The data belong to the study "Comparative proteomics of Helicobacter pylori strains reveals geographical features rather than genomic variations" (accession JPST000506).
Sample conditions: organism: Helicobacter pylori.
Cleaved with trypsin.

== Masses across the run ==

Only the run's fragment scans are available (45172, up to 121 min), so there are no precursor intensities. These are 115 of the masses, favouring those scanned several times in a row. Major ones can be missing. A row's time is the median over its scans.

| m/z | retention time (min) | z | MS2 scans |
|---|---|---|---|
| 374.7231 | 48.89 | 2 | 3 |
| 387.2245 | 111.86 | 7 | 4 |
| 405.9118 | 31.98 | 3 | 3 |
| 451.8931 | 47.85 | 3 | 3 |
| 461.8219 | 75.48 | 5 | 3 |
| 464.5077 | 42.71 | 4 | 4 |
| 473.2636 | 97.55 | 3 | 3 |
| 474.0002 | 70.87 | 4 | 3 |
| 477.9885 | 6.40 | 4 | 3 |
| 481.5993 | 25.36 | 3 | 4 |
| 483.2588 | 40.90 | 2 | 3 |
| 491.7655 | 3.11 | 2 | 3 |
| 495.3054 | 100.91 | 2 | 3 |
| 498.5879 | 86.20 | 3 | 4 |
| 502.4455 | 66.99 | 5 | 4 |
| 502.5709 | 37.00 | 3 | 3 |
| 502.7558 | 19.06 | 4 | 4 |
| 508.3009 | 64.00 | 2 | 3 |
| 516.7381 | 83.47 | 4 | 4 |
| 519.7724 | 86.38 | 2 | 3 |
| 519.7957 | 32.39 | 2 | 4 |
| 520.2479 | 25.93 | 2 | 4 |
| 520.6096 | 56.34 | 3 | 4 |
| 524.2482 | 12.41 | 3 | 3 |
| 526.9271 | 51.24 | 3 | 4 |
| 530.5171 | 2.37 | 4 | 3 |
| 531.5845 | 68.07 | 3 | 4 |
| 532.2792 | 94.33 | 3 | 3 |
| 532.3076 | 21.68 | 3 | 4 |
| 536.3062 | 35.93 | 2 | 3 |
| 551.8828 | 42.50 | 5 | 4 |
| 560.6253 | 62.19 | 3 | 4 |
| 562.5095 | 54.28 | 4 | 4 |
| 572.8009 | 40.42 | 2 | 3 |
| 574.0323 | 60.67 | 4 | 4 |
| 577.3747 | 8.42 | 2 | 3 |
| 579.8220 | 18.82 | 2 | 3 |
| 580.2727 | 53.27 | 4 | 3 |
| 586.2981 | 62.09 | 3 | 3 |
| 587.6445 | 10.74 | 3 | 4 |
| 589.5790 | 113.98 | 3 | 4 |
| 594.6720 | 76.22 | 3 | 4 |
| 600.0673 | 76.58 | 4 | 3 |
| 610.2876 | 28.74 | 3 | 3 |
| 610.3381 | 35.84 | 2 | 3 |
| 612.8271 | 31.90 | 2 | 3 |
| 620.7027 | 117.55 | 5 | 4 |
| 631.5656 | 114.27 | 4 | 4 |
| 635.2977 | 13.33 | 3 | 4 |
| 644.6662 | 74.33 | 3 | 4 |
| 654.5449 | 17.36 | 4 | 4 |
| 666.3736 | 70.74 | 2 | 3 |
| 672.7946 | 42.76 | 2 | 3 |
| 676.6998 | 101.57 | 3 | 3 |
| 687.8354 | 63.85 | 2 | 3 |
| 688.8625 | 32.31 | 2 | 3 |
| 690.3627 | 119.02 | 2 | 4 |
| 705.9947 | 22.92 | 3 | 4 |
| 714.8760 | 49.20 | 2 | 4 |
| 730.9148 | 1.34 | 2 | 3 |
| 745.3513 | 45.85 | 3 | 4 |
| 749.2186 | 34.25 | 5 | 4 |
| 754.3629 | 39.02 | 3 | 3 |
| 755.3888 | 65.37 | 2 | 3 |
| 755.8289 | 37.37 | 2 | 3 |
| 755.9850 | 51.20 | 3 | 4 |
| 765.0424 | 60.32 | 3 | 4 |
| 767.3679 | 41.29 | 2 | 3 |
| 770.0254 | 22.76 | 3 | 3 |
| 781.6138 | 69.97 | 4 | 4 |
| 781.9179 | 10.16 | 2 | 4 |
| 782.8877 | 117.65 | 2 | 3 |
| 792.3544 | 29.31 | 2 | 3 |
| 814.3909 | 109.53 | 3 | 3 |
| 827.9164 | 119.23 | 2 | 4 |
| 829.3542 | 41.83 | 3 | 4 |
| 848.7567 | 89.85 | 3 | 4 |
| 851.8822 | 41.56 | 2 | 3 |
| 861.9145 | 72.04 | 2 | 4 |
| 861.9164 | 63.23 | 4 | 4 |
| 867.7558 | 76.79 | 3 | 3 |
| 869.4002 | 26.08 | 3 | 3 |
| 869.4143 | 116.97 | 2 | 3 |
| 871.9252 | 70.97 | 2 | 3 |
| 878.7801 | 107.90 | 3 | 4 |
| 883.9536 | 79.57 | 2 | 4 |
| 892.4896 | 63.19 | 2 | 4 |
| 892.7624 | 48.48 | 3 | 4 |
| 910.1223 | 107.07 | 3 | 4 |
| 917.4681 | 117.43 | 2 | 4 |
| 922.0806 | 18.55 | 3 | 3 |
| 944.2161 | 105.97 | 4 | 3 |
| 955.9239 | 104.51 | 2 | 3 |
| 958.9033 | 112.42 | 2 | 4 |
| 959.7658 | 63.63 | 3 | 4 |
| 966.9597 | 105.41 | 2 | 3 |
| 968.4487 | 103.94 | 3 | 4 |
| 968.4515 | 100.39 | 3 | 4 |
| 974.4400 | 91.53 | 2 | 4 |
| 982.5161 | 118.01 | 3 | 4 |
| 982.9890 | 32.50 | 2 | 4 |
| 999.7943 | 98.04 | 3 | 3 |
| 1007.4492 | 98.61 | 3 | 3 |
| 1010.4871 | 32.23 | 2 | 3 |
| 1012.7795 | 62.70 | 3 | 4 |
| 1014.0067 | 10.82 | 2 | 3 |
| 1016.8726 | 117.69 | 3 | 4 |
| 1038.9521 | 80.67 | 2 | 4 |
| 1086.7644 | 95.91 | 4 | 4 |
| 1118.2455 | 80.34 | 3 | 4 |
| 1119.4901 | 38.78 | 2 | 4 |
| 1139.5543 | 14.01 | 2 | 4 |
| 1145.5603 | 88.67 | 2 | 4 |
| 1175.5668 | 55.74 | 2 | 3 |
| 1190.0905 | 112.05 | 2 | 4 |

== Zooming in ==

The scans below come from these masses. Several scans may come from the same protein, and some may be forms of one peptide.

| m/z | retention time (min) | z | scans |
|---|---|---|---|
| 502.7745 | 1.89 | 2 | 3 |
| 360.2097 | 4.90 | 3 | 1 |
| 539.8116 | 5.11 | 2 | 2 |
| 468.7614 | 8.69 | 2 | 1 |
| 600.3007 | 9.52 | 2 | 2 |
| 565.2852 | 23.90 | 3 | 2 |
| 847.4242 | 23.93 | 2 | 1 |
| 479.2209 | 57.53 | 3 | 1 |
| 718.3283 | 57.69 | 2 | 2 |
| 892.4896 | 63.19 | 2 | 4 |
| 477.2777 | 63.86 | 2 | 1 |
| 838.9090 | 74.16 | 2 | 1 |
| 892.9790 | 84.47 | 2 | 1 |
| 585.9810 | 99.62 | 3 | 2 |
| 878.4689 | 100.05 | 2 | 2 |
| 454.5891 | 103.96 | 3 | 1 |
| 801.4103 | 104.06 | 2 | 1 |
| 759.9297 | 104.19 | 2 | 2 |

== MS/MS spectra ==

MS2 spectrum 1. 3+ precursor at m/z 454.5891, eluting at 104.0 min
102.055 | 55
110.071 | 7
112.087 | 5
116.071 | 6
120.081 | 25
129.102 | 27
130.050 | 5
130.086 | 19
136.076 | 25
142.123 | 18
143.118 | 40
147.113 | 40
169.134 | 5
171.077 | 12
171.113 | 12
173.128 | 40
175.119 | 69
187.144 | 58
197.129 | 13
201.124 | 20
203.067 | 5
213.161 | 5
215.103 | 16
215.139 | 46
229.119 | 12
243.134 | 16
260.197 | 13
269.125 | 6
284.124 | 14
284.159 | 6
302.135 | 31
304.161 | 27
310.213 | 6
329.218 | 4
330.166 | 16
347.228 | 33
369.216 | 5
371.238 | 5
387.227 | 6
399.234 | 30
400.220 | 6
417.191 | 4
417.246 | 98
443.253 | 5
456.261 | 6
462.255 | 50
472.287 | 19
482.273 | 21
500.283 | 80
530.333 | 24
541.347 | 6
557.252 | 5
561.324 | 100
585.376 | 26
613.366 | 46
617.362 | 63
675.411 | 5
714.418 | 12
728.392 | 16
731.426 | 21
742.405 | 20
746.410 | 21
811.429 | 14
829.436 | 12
Peptide call: LTLDSTGIVDSIK (99%)
Assigned peaks: 129.102 [y1-18], 130.086 [y1-17], 147.113 [y1], 187.144 [a2], 197.129 [b2-18], 215.139 [b2], 260.197 [y2], 284.124 [int(VDS-18)], 302.135 [int(VDS)], 310.213 [b3-18], 329.218 [y3-18], 330.166 [int(TLD)], 347.228 [y3], 443.253 [b4], 462.255 [y4], 561.324 [y5], 731.426 [y7]
Probable co-eluting peptide: RLETLESILER [z=3] - 175.119 [y1], 304.161 [y2], 399.234 [b3], 417.246 [y3], 500.283 [b4], 530.333 [y4], 613.366 [b5], 617.362 [y5], 742.405 [b6], 829.436 [b7]

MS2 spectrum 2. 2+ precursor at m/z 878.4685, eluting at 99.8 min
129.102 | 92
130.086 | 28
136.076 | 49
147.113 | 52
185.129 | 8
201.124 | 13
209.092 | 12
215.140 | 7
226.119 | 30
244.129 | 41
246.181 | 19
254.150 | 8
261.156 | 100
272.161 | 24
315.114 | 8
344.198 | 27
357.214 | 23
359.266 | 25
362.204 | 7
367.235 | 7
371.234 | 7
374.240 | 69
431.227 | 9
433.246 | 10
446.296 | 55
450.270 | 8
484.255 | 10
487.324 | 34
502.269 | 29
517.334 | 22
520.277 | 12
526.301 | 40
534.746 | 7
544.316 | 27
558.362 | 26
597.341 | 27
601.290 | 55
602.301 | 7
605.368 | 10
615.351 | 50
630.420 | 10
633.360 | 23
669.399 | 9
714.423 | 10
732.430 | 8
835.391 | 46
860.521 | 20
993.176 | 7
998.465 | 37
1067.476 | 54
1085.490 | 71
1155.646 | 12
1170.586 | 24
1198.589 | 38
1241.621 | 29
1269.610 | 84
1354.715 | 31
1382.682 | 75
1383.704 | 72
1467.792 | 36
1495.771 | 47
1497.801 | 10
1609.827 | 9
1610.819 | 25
Peptide call: RLESDYAYSIALLNK (99%)
Assigned peaks: 129.102 [y1-18], 130.086 [y1-17], 136.076 [Y immonium], 147.113 [y1], 185.129 [int(IA)], 201.124 [int(SI)], 244.129 [y2-17], 254.150 [int(SIA-18)], 261.156 [y2], 272.161 [int(SIA)], 357.214 [y3-17], 371.234 [a3], 374.240 [y3], 487.324 [y4], 534.746 [b9-17(2+)], 558.362 [y5], 601.290 [b5], 835.391 [b7], 998.465 [b8], 1067.476 [b9-18], 1085.490 [b9], 1155.646 [y10], 1170.586 [a10], 1198.589 [b10], 1241.621 [a11], 1269.610 [b11], 1382.682 [b12], 1467.792 [a13], 1495.771 [b13], 1609.827 [b14]

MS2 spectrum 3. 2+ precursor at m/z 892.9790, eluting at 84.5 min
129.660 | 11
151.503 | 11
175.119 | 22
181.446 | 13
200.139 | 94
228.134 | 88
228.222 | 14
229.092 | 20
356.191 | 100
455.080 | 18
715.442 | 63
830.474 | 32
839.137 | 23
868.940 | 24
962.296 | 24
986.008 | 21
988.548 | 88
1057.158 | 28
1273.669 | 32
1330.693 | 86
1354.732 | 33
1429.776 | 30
Peptide call: NIQVGEGVSAN[Deamidated]NTVLLR (95%)
Assigned peaks: 175.119 [y1], 200.139 [a2], 228.134 [b2], 356.191 [b3], 715.442 [y6], 830.474 [y7], 988.548 [y9], 1273.669 [y12], 1330.693 [y13], 1429.776 [y14]

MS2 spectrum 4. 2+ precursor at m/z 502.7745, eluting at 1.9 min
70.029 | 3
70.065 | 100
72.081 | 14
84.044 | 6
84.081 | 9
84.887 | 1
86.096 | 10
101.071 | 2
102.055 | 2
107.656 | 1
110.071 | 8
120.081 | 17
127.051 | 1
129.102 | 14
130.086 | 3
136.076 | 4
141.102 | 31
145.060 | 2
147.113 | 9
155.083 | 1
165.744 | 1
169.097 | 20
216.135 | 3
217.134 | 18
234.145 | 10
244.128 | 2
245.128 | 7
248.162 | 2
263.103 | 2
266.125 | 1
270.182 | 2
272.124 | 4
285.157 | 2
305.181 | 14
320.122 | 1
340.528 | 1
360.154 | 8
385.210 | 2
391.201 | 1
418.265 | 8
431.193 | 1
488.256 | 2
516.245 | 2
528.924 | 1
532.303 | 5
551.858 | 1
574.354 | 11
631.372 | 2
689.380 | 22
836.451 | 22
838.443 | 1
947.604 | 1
Peptide call: APFDGVIASK (99%)
Assigned peaks: 70.065 [P immonium], 72.081 [V immonium], 84.081 [K-17 immonium], 86.096 [L/I immonium], 120.081 [F immonium], 129.102 [y1-18], 130.086 [y1-17], 141.102 [a2], 147.113 [y1], 169.097 [b2], 216.135 [y2-18], 217.134 [int(PF-28)], 234.145 [y2], 245.128 [int(PF)], 263.103 [int(FD)], 270.182 [int(GVI)], 272.124 [int(DGV)], 305.181 [y3], 320.122 [int(FDG)], 360.154 [int(PFD)], 385.210 [int(DGVI)], 418.265 [y4], 431.193 [b4], 516.245 [int(PFDGV)], 574.354 [y6], 689.380 [y7], 836.451 [y8]

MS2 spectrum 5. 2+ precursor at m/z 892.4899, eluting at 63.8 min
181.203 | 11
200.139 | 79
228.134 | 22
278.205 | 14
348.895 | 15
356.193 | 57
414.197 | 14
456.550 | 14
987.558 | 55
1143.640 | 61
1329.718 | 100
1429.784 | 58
Compared with scan 3, the neutral mass is about 0.98 Da lighter. Shared peaks include that scan's b2 and b3. Shifted by that mass: that scan's y9 to 987.558, y13 to 1329.718.
Peptide call: NIQVGEGVSANNTVLLR (90%)
Assigned peaks: 200.139 [a2], 228.134 [b2], 356.193 [b3], 414.197 [int(QVGE)], 987.558 [y9], 1143.640 [y11], 1329.718 [y13]

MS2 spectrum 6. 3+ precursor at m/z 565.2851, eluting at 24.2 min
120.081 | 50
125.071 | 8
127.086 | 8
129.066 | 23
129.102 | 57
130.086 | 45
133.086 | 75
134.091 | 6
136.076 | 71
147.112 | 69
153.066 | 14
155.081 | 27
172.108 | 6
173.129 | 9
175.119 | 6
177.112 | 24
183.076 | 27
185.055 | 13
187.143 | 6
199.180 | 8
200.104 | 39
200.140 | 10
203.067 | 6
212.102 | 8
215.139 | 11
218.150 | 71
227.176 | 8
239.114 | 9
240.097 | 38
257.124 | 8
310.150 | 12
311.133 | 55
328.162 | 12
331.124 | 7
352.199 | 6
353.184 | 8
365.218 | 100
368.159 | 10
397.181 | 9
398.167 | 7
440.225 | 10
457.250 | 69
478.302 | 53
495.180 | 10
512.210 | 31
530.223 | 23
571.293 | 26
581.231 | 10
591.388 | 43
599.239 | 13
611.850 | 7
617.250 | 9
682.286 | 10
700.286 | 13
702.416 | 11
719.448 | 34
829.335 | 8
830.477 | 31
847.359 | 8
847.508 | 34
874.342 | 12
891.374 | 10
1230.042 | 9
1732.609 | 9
Peptide call: QAQSDSTEQQLIFAK (99%)
Assigned peaks: 120.081 [F immonium], 129.102 [y1-18], 130.086 [y1-17], 147.112 [y1], 172.108 [a2], 183.076 [b2-17], 185.055 [int(SD-18)], 199.180 [int(LI-28)], 200.104 [b2], 200.140 [y2-18], 203.067 [int(SD)], 218.150 [y2], 227.176 [int(LI)], 257.124 [int(QQ)], 310.150 [b3-18], 311.133 [b3-17], 328.162 [b3], 331.124 [int(QSD)], 365.218 [y3], 397.181 [b4-18], 398.167 [b4-17], 478.302 [y4], 512.210 [b5-18], 530.223 [b5], 591.388 [y5], 599.239 [b6-18], 617.250 [b6], 700.286 [b7-18], 702.416 [y6-17], 719.448 [y6], 829.335 [b8-18], 830.477 [y7-17], 847.508 [y7]

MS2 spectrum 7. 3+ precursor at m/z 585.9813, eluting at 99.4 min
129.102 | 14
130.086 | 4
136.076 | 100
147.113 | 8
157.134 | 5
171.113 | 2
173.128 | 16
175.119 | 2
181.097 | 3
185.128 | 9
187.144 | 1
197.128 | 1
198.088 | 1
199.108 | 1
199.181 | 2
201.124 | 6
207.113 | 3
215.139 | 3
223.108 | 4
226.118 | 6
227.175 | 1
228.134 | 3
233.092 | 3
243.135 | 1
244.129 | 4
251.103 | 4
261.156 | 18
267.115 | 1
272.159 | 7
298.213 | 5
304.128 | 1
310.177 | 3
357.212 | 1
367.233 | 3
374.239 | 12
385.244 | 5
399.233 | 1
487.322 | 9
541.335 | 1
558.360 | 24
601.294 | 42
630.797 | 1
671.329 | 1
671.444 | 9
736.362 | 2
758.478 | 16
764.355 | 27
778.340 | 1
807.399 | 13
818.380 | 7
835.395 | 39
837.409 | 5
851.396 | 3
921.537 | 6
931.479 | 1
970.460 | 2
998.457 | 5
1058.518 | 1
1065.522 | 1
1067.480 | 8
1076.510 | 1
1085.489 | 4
Same neutral mass as scan 2, at another charge and at about the same time. Shared peaks include scan 2's b7, b8, b9, y1, y2, y3, y4 and y5.
Peptide call: RLESDYAYSIALLNK (99%)
Assigned peaks: 129.102 [y1-18], 130.086 [y1-17], 136.076 [Y immonium], 147.113 [y1], 157.134 [int(IA-28)], 173.128 [int(SI-28)], 185.128 [int(IA)], 199.181 [int(LL-28)], 201.124 [int(SI)], 215.139 [int(LE-28)], 223.108 [int(YS-28)], 227.175 [int(LL)], 228.134 [int(LN)], 233.092 [int(YS-18)], 243.135 [int(LE)], 244.129 [y2-17], 251.103 [int(YS)], 261.156 [y2], 272.159 [int(SIA)], 298.213 [int(IAL)], 357.212 [y3-17], 374.239 [y3], 385.244 [int(SIAL)], 399.233 [b3], 487.322 [y4], 541.335 [y5-17], 558.360 [y5], 601.294 [b5], 671.444 [y6], 736.362 [a6], 758.478 [y7], 764.355 [b6], 807.399 [a7], 835.395 [b7], 921.537 [y8], 970.460 [a8], 998.457 [b8], 1067.480 [b9-18], 1085.489 [b9]

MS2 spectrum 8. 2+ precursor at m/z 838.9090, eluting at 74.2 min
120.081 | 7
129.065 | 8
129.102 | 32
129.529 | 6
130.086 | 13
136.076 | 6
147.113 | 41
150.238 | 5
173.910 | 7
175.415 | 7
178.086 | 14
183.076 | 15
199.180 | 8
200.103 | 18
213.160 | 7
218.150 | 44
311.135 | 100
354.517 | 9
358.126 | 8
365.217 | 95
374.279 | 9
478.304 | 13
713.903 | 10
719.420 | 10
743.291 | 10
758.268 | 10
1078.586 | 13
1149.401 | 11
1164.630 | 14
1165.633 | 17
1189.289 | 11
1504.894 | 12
Relative to scan 6, the neutral mass is about 17.03 Da lighter. Recurring here: scan 6's y1, y2, y3 and y4. Moved by the same mass: scan 6's b2 to 183.076, b3 to 311.135.
Peptide call: [Gln->pyro-Glu]-QAQSDSTEQQLIFAK (99%)
Assigned peaks: 120.081 [F immonium], 129.102 [y1-18], 130.086 [y1-17], 147.113 [y1], 183.076 [b2], 200.103 [int(AQ)], 218.150 [y2], 311.135 [b3], 365.217 [y3], 478.304 [y4], 1164.630 [y10], 1165.633 [y10 13C]

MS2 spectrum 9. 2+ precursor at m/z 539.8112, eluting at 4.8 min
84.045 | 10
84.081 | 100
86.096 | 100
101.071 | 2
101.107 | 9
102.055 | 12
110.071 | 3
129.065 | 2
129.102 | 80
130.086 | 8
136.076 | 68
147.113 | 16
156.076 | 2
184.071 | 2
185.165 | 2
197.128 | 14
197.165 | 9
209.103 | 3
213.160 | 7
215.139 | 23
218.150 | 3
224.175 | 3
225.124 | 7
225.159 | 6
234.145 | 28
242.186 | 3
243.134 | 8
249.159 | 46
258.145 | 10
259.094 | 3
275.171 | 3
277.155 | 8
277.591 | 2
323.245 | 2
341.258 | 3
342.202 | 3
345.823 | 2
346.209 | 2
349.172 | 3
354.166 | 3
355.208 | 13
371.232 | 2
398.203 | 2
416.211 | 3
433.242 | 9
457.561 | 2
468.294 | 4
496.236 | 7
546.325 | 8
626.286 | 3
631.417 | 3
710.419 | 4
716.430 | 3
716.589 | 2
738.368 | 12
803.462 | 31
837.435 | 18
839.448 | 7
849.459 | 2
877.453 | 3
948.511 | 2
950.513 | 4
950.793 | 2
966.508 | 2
Peptide call: KLVIEFDSK (99%)
Assigned peaks: 84.045 [E-18 immonium], 84.081 [K-17 immonium], 86.096 [L/I immonium], 101.107 [a1], 102.055 [E immonium], 129.102 [y1-18], 130.086 [y1-17], 147.113 [y1], 224.175 [b2-18], 225.159 [b2-17], 234.145 [y2], 242.186 [b2], 323.245 [b3-18], 341.258 [b3], 342.202 [int(VIE)], 349.172 [y3], 496.236 [y4], 738.368 [y6], 837.435 [y7], 950.513 [y8]

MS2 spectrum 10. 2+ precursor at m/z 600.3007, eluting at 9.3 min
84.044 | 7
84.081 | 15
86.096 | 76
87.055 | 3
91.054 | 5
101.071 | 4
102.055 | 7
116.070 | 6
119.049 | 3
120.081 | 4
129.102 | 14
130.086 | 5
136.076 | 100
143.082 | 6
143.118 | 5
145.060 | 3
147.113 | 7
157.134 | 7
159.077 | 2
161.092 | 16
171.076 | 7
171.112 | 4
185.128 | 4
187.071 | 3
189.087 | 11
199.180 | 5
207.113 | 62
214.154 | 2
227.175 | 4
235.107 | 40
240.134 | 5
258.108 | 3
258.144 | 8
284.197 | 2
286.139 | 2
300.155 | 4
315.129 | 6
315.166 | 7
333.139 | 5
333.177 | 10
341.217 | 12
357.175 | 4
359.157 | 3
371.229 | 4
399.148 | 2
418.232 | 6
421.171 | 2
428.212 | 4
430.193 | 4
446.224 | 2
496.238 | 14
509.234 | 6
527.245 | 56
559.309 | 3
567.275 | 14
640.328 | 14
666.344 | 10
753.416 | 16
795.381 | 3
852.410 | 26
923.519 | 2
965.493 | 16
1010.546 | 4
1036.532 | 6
Peptide call: YALGEVAYGEK (99%)
Assigned peaks: 84.044 [E-18 immonium], 84.081 [K-17 immonium], 86.096 [L/I immonium], 102.055 [E immonium], 129.102 [y1-18], 130.086 [y1-17], 136.076 [Y immonium], 143.118 [int(LG-28)], 147.113 [y1], 157.134 [int(AL-28)], 159.077 [int(GE-28)], 171.112 [int(LG)], 185.128 [int(AL)], 187.071 [int(GE)], 207.113 [a2], 235.107 [b2], 258.144 [y2-18], 286.139 [int(GEV)], 300.155 [int(LGE)], 315.166 [y3-18], 333.177 [y3], 357.175 [int(GEVA)], 421.171 [int(AYGE)], 496.238 [y4], 567.275 [y5], 666.344 [y6], 795.381 [y7], 852.410 [y8], 965.493 [y9], 1036.532 [y10]

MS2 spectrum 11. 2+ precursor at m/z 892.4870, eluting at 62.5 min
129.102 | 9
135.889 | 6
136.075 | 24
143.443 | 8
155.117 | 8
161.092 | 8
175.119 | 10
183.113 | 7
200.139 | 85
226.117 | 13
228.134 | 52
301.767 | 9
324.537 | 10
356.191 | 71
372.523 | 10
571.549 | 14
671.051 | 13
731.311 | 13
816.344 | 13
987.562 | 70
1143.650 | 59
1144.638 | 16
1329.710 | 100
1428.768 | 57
Same precursor as scan 5. Shared peaks include scan 5's b2, b3, y9, y11 and y13.
Peptide call: NIQVGEGVSANNTVLLR (90%)
Assigned peaks: 175.119 [y1], 200.139 [a2], 228.134 [b2], 356.191 [b3], 987.562 [y9], 1143.650 [y11], 1329.710 [y13], 1428.768 [y14]

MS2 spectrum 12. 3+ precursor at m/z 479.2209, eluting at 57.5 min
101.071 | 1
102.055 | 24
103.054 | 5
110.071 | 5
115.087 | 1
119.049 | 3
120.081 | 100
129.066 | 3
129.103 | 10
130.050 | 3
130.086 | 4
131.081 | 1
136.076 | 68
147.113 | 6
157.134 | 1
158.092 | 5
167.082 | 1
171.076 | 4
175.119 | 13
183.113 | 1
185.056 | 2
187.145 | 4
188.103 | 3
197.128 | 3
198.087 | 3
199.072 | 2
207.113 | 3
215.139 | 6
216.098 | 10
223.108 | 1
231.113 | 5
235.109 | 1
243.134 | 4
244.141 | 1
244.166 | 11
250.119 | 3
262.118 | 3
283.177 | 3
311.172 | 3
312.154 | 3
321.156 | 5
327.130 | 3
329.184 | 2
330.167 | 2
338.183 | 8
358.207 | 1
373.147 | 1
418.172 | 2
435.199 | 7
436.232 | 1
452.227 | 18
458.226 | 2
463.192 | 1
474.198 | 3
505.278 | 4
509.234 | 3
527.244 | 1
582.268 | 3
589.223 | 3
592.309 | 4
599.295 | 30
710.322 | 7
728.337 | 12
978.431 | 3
Peptide call: NTLESYEFNYR (99%)
Assigned peaks: 102.055 [E immonium], 120.081 [F immonium], 136.076 [Y immonium], 158.092 [y1-17], 175.119 [y1], 187.145 [int(TL-28)], 188.103 [a2], 197.128 [int(TL-18)], 198.087 [b2-18], 199.072 [b2-17], 215.139 [int(TL)], 216.098 [b2], 243.134 [int(LE)], 262.118 [int(FN)], 311.172 [b3-18], 312.154 [b3-17], 321.156 [y2-17], 329.184 [b3], 330.167 [int(LES)], 338.183 [y2], 435.199 [y3-17], 452.227 [y3], 458.226 [b4], 527.244 [b5-18], 582.268 [y4-17], 599.295 [y4], 710.322 [y5-18], 728.337 [y5], 978.431 [y7]

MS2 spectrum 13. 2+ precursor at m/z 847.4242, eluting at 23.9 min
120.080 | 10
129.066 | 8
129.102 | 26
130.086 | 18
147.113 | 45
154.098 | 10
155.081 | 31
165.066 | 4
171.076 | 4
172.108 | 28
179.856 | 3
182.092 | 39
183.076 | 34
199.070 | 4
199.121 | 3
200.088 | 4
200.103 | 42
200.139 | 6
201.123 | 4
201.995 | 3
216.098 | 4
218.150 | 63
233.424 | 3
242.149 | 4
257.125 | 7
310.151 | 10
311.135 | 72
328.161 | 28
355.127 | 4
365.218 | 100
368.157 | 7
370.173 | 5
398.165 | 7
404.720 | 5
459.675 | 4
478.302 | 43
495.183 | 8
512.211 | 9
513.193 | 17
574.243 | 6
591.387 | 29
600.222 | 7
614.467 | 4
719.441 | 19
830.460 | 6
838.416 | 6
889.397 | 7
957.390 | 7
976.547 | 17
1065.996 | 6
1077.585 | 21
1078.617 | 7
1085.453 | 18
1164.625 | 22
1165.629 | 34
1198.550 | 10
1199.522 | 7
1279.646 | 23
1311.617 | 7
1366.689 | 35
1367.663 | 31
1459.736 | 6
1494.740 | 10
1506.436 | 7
The same neutral mass as scan 6, in a different charge state and at about the same time. Recurring here: scan 6's b2, b3, y1, y2, y3, y4, y5 and y6.
Peptide call: QAQSDSTEQQLIFAK (99%)
Assigned peaks: 120.080 [F immonium], 129.102 [y1-18], 130.086 [y1-17], 147.113 [y1], 172.108 [a2], 182.092 [b2-18], 183.076 [b2-17], 200.103 [b2], 200.139 [y2-18], 201.123 [y2-17], 216.098 [int(QS)], 218.150 [y2], 242.149 [int(QL)], 257.125 [int(QQ)], 310.151 [b3-18], 311.135 [b3-17], 328.161 [b3], 365.218 [y3], 398.165 [b4-17], 478.302 [y4], 512.211 [b5-18], 513.193 [b5-17], 591.387 [y5], 600.222 [b6-17], 719.441 [y6], 838.416 [p-18(2+)], 957.390 [b9-18], 976.547 [y8], 1077.585 [y9], 1085.453 [b10-18], 1164.625 [y10], 1199.522 [b11-17], 1279.646 [y11], 1311.617 [b12-18], 1366.689 [y12], 1494.740 [y13]

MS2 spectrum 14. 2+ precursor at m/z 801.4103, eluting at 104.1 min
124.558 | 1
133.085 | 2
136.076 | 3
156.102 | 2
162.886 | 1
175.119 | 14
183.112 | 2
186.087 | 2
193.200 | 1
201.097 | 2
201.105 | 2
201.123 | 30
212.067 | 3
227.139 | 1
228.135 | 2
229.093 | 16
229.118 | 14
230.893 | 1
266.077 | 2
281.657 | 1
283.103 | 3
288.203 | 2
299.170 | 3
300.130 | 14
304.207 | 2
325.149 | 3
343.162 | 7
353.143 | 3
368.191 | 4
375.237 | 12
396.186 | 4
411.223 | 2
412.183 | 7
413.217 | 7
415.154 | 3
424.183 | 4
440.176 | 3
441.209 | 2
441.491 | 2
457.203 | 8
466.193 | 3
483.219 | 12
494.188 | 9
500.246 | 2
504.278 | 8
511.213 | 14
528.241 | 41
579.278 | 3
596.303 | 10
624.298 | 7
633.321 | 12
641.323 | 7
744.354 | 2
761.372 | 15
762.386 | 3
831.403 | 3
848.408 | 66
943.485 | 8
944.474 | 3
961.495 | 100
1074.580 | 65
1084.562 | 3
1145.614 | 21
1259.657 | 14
Peptide call: DLNNAILSQEESLR (99%)
Assigned peaks: 175.119 [y1], 186.087 [int(NA)], 201.097 [int(NN-28)], 201.123 [a2], 228.135 [int(LN)], 229.093 [int(NN)], 229.118 [b2], 288.203 [y2], 299.170 [int(NAI)], 300.130 [int(NNA)], 325.149 [b3-18], 343.162 [b3], 375.237 [y3], 413.217 [int(LNNA)], 440.176 [b4-17], 457.203 [b4], 500.246 [a5], 504.278 [y4], 511.213 [b5-17], 528.241 [b5], 624.298 [b6-17], 633.321 [y5], 641.323 [b6], 744.354 [y6-17], 761.372 [y6], 848.408 [y7], 943.485 [y8-18], 944.474 [y8-17], 961.495 [y8], 1074.580 [y9], 1145.614 [y10], 1259.657 [y11]

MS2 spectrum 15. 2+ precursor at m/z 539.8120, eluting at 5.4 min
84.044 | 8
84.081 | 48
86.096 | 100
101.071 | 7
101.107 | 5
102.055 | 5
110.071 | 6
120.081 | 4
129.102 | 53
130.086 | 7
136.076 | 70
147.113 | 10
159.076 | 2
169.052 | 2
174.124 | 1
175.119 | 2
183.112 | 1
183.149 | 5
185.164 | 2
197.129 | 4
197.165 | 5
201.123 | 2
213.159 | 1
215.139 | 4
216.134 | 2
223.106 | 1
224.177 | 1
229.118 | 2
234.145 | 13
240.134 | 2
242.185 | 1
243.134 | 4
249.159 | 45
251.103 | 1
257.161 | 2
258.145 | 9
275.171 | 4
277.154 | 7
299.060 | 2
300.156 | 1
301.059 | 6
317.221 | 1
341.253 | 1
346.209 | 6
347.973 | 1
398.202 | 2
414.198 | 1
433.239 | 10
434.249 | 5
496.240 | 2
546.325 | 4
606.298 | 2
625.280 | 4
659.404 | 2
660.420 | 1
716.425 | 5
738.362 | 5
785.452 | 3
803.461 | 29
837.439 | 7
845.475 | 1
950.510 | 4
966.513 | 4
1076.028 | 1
The same precursor as scan 9. Shared peaks include scan 9's b2, b3, y1, y2, y4, y6, y7 and y8.
Peptide call: KLVIEFDSK (99%)
Assigned peaks: 84.044 [E-18 immonium], 84.081 [K-17 immonium], 86.096 [L/I immonium], 101.107 [a1], 102.055 [E immonium], 120.081 [F immonium], 129.102 [y1-18], 130.086 [y1-17], 147.113 [y1], 216.134 [y2-18], 224.177 [b2-18], 234.145 [y2], 242.185 [b2], 341.253 [b3], 496.240 [y4], 625.280 [y5], 738.362 [y6], 837.439 [y7], 845.475 [b7], 950.510 [y8]

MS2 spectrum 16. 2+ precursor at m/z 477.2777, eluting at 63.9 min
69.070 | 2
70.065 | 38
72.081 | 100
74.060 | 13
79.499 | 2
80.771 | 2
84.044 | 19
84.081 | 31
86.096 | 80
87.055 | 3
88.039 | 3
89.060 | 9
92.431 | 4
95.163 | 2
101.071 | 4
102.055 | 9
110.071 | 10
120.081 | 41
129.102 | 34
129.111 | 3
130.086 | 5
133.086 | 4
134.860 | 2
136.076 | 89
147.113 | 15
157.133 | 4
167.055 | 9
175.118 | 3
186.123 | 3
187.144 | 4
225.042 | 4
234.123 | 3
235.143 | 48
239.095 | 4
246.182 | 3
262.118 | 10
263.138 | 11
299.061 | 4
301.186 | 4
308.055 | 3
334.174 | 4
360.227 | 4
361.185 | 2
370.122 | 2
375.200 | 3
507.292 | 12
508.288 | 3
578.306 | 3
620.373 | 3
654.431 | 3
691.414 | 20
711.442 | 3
Peptide call: VYAIFNVK (99%)
Assigned peaks: 72.081 [V immonium], 84.081 [K-17 immonium], 86.096 [L/I immonium], 87.055 [N immonium], 120.081 [F immonium], 129.102 [y1-18], 130.086 [y1-17], 136.076 [Y immonium], 147.113 [y1], 234.123 [int(FN-28)], 235.143 [a2], 246.182 [y2], 262.118 [int(FN)], 263.138 [b2], 334.174 [b3], 360.227 [y3], 361.185 [int(FNV)], 375.200 [int(IFN)], 507.292 [y4], 620.373 [y5], 691.414 [y6]

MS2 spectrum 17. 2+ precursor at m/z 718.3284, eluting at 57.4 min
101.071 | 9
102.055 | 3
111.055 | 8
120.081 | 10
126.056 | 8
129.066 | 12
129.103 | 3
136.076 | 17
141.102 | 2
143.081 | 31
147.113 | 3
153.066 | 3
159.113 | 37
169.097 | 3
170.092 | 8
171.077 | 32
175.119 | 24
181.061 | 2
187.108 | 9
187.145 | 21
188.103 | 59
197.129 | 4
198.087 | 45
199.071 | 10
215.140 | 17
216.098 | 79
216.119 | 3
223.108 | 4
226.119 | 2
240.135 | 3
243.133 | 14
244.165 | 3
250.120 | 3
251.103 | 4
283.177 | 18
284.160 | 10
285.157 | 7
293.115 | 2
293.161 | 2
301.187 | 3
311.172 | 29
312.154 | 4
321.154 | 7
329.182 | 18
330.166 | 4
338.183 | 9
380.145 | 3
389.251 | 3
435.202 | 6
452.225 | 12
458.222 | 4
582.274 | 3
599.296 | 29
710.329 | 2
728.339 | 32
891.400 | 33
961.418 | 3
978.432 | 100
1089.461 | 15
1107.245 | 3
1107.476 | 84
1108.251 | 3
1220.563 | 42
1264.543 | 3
Same neutral mass as scan 12, at another charge and at about the same time. The peaks in common include scan 12's b3, b4, y1, y2, y3, y4, y5 and y7.
Peptide call: NTLESYEFNYR (99%)
Assigned peaks: 102.055 [E immonium], 120.081 [F immonium], 136.076 [Y immonium], 175.119 [y1], 187.145 [int(TL-28)], 188.103 [a2], 197.129 [int(TL-18)], 198.087 [b2-18], 199.071 [b2-17], 215.140 [int(TL)], 216.098 [b2], 223.108 [int(SY-28)], 243.133 [int(LE)], 251.103 [int(SY)], 293.115 [int(YE)], 301.187 [a3], 311.172 [b3-18], 312.154 [b3-17], 321.154 [y2-17], 329.182 [b3], 330.166 [int(LES)], 338.183 [y2], 380.145 [int(ESY)], 435.202 [y3-17], 452.225 [y3], 458.222 [b4], 599.296 [y4], 710.329 [y5-18], 728.339 [y5], 891.400 [y6], 978.432 [y7], 1089.461 [y8-18], 1107.476 [y8], 1220.563 [y9]

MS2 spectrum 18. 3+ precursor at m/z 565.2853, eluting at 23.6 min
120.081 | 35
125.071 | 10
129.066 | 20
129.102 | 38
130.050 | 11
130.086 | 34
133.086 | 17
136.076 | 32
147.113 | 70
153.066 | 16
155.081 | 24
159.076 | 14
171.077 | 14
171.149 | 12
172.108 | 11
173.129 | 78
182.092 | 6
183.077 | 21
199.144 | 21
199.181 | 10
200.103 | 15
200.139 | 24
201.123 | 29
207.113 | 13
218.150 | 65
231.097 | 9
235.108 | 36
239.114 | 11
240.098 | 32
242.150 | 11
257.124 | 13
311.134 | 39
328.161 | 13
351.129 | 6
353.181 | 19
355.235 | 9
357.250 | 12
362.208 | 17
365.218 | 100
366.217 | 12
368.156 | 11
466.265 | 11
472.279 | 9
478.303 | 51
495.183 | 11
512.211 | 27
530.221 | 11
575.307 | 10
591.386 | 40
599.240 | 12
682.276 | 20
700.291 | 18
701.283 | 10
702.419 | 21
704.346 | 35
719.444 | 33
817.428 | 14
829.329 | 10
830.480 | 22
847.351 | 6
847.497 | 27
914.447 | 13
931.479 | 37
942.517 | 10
The same neutral mass as scan 13, at another charge and at about the same time. Shared peaks include scan 13's b2, b3, y1, y2, y3, y4, y5 and y6.
Peptide call: QAQSDSTEQQLIFAK (99%)
Assigned peaks: 120.081 [F immonium], 129.102 [y1-18], 130.086 [y1-17], 147.113 [y1], 172.108 [a2], 182.092 [b2-18], 183.077 [b2-17], 200.103 [b2], 200.139 [y2-18], 201.123 [y2-17], 218.150 [y2], 231.097 [int(TE)], 242.150 [int(QL)], 257.124 [int(QQ)], 311.134 [b3-17], 328.161 [b3], 355.235 [int(QLI)], 365.218 [y3], 478.303 [y4], 512.211 [b5-18], 530.221 [b5], 591.386 [y5], 599.240 [b6-18], 700.291 [b7-18], 702.419 [y6-17], 719.444 [y6], 829.329 [b8-18], 830.480 [y7-17], 847.351 [b8], 847.497 [y7]

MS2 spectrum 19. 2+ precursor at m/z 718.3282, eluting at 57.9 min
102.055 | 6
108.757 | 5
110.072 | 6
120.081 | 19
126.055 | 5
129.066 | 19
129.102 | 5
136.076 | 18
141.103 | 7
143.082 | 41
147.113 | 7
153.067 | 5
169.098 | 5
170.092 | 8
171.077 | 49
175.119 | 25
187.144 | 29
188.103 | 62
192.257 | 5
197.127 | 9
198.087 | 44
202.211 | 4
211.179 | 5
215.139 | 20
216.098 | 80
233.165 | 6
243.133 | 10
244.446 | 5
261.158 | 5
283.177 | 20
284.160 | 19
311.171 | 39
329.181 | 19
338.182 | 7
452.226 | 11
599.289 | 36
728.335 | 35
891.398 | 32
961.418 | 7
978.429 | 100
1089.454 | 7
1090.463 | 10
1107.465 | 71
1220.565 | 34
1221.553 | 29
The same precursor as scan 17. Shared peaks include scan 17's y2, y3, y4, y5, y6, y7, y8 and y9.
Peptide call: NTLESYEFNYR (99%)
Assigned peaks: 102.055 [E immonium], 120.081 [F immonium], 136.076 [Y immonium], 175.119 [y1], 187.144 [int(TL-28)], 188.103 [a2], 197.127 [int(TL-18)], 198.087 [b2-18], 215.139 [int(TL)], 216.098 [b2], 243.133 [int(LE)], 311.171 [b3-18], 329.181 [b3], 338.182 [y2], 452.226 [y3], 599.289 [y4], 728.335 [y5], 891.398 [y6], 978.429 [y7], 1089.454 [y8-18], 1107.465 [y8], 1220.565 [y9]

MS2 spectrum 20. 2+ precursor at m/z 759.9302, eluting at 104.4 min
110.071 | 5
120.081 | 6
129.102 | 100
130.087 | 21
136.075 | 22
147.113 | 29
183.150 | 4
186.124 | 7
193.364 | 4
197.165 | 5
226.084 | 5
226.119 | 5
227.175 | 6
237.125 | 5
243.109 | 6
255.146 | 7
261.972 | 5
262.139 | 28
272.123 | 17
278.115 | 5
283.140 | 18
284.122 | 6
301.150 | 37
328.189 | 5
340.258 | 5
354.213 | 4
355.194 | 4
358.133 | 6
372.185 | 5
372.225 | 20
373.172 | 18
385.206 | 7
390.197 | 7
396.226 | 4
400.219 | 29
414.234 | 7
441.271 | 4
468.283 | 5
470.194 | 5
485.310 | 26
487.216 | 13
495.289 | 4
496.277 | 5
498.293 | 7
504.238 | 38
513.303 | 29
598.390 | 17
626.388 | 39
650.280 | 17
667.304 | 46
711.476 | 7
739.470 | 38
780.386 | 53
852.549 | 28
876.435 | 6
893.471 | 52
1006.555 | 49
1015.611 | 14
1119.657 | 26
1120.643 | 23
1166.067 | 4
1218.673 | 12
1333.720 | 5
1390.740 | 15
Peptide call: KGDVLLLLYNQDK (99%)
Assigned peaks: 129.102 [y1-18], 130.087 [y1-17], 136.075 [Y immonium], 147.113 [y1], 186.124 [b2], 227.175 [int(LL)], 243.109 [int(NQ)], 262.139 [y2], 272.123 [int(GDV)], 278.115 [int(YN)], 283.140 [b3-18], 284.122 [b3-17], 301.150 [b3], 328.189 [int(DVL)], 340.258 [int(LLL)], 358.133 [int(NQD)], 372.185 [y3-18], 372.225 [a4], 373.172 [y3-17], 385.206 [int(GDVL)], 390.197 [y3], 400.219 [b4], 441.271 [int(DVLL)], 485.310 [a5], 487.216 [y4-17], 495.289 [b5-18], 496.277 [b5-17], 504.238 [y4], 513.303 [b5], 598.390 [a6], 626.388 [b6], 650.280 [y5-17], 667.304 [y5], 711.476 [a7], 739.470 [b7], 780.386 [y6], 852.549 [b8], 876.435 [y7-17], 893.471 [y7], 1006.555 [y8], 1015.611 [b9], 1333.720 [y11], 1390.740 [y12]

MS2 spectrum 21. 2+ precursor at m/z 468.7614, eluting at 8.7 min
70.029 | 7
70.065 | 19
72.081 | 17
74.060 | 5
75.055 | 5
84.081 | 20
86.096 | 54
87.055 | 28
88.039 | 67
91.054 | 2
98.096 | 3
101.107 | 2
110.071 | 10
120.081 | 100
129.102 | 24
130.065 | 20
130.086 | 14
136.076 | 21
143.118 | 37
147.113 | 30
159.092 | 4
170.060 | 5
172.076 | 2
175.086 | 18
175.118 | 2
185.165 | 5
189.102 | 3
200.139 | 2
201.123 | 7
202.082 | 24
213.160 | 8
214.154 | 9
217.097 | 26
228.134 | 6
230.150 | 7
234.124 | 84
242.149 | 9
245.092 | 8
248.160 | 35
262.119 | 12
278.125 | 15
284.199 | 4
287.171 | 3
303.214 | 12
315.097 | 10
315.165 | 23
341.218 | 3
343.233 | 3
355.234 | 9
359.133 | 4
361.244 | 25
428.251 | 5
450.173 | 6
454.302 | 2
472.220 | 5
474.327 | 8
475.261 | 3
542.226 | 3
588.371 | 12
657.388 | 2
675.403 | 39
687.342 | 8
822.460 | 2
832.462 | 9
Peptide call: NFSNILTK (99%)
Assigned peaks: 74.060 [T immonium], 84.081 [K-17 immonium], 86.096 [L/I immonium], 87.055 [a1], 101.107 [K immonium], 120.081 [F immonium], 129.102 [y1-18], 130.086 [y1-17], 147.113 [y1], 200.139 [int(NI-28)], 202.082 [int(SN)], 228.134 [int(NI)], 230.150 [y2-18], 234.124 [a2], 245.092 [b2-17], 248.160 [y2], 262.119 [b2], 315.165 [int(SNI)], 341.218 [int(NIL)], 343.233 [y3-18], 361.244 [y3], 428.251 [int(SNIL)], 474.327 [y4], 588.371 [y5], 657.388 [y6-18], 675.403 [y6]

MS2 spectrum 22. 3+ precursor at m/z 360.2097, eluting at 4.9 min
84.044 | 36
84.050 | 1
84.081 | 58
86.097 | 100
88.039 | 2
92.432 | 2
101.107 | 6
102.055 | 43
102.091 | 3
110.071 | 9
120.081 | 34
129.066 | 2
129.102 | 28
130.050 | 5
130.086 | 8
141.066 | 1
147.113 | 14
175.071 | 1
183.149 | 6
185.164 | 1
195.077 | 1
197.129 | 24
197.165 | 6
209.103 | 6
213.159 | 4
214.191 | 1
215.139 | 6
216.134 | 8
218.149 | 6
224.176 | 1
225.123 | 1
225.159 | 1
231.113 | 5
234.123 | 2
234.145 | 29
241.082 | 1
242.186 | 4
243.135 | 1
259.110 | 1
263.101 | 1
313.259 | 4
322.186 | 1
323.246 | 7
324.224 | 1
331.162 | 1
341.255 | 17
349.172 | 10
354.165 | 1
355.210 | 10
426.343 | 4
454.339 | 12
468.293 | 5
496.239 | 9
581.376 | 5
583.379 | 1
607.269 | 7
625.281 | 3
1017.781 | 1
The same neutral mass as scan 9, at another charge and at about the same time. Recurring here: that scan's b2, b3, y1, y2, y3 and y4.
Peptide call: KLVIEFDSK (99%)
Assigned peaks: 84.044 [E-18 immonium], 84.081 [K-17 immonium], 86.097 [L/I immonium], 88.039 [D immonium], 101.107 [a1], 102.055 [E immonium], 120.081 [F immonium], 129.102 [y1-18], 130.086 [y1-17], 147.113 [y1], 185.164 [int(LV-28)], 213.159 [int(LV)], 214.191 [a2], 215.139 [int(IE-28)], 216.134 [y2-18], 224.176 [b2-18], 225.123 [int(IE-18)], 225.159 [b2-17], 234.145 [y2], 242.186 [b2], 243.135 [int(IE)], 263.101 [int(FD)], 313.259 [a3], 323.246 [b3-18], 324.224 [b3-17], 331.162 [y3-18], 341.255 [b3], 349.172 [y3], 426.343 [a4], 454.339 [b4], 496.239 [y4], 583.379 [b5], 607.269 [y5-18], 625.281 [y5]

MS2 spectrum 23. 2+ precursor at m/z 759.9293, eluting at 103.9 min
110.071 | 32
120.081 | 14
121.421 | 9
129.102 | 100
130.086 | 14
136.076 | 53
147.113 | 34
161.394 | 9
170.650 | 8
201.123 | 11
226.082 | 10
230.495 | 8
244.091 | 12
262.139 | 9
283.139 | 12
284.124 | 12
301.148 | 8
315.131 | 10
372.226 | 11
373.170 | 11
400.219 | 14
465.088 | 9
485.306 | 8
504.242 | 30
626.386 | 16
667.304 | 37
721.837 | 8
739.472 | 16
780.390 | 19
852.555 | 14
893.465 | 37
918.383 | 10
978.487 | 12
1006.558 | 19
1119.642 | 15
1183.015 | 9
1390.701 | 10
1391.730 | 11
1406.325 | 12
Same precursor as scan 20. Recurring here: that scan's b8, y1, y2, y4, y5, y6, y7 and y8.
Peptide call: KGDVLLLLYNQDK (99%)
Assigned peaks: 129.102 [y1-18], 130.086 [y1-17], 136.076 [Y immonium], 147.113 [y1], 244.091 [int(QD)], 262.139 [y2], 283.139 [b3-18], 284.124 [b3-17], 301.148 [b3], 372.226 [a4], 373.170 [y3-17], 400.219 [b4], 504.242 [y4], 626.386 [b6], 667.304 [y5], 739.472 [b7], 780.390 [y6], 852.555 [b8], 893.465 [y7], 1006.558 [y8], 1119.642 [y9]

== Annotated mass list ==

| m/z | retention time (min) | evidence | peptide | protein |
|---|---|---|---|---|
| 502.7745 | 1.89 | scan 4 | APFDGVIASK | Efflux transporter periplasmic adaptor subunit (A0A2A6T680) |
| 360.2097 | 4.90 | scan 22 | KLVIEFDSK | Efflux transporter periplasmic adaptor subunit (A0A2A6T680) |
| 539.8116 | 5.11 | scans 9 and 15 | KLVIEFDSK | Efflux transporter periplasmic adaptor subunit (A0A2A6T680) |
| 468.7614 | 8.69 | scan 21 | NFSNILTK | Tetratricopeptide repeat protein (A0A1V3A381) |
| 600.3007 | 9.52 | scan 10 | YALGEVAYGEK | Tetratricopeptide repeat protein (A0A1V3A381) |
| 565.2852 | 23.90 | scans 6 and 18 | QAQSDSTEQQLIFAK | Efflux transporter periplasmic adaptor subunit (A0A2A6T680) |
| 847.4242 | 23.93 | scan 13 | QAQSDSTEQQLIFAK | Efflux transporter periplasmic adaptor subunit (A0A2A6T680) |
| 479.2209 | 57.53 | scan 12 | NTLESYEFNYR | Efflux transporter periplasmic adaptor subunit (A0A2A6T680) |
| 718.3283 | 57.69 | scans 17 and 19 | NTLESYEFNYR | Efflux transporter periplasmic adaptor subunit (A0A2A6T680) |
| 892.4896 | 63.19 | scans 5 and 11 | NIQVGEGVSANNTVLLR | Efflux transporter periplasmic adaptor subunit (A0A2A6T680) |
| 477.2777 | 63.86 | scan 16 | VYAIFNVK | Efflux transporter periplasmic adaptor subunit (A0A2A6T680) |
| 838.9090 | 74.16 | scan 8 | [Gln->pyro-Glu]-QAQSDSTEQQLIFAK | Efflux transporter periplasmic adaptor subunit (A0A2A6T680) |
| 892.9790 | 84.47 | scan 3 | NIQVGEGVSAN[Deamidated]NTVLLR | Efflux transporter periplasmic adaptor subunit (A0A2A6T680) |
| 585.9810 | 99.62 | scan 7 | RLESDYAYSIALLNK | a variant or close relative of Efflux transporter periplasmic adaptor subunit (A0A2A6T680) |
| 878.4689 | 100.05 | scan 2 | RLESDYAYSIALLNK | a variant or close relative of Efflux transporter periplasmic adaptor subunit (A0A2A6T680) |
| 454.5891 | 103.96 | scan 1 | LTLDSTGIVDSIK | Efflux transporter periplasmic adaptor subunit (A0A2A6T680) |
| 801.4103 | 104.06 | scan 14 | DLNNAILSQEESLR | Tetratricopeptide repeat protein (A0A1V3A381) |
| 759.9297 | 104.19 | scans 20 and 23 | KGDVLLLLYNQDK | Efflux transporter periplasmic adaptor subunit (A0A2A6T680) |

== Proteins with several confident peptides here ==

- Scans 1, 2, 3, 4, 5, 6, 7, 8, 9, 11, 12, 13, 15, 16, 17, 18, 19, 20, 22 and 23: 9 peptides of Efflux transporter periplasmic adaptor subunit (B0X69_03405, A0A2A6T680) or of its close relatives.
- Scans 10, 14 and 21: 3 peptides of Tetratricopeptide repeat protein (EGV97_06655, A0A1V3A381). These scans cover residues 42-49, 77-90 and 244-254 of its 331 residues.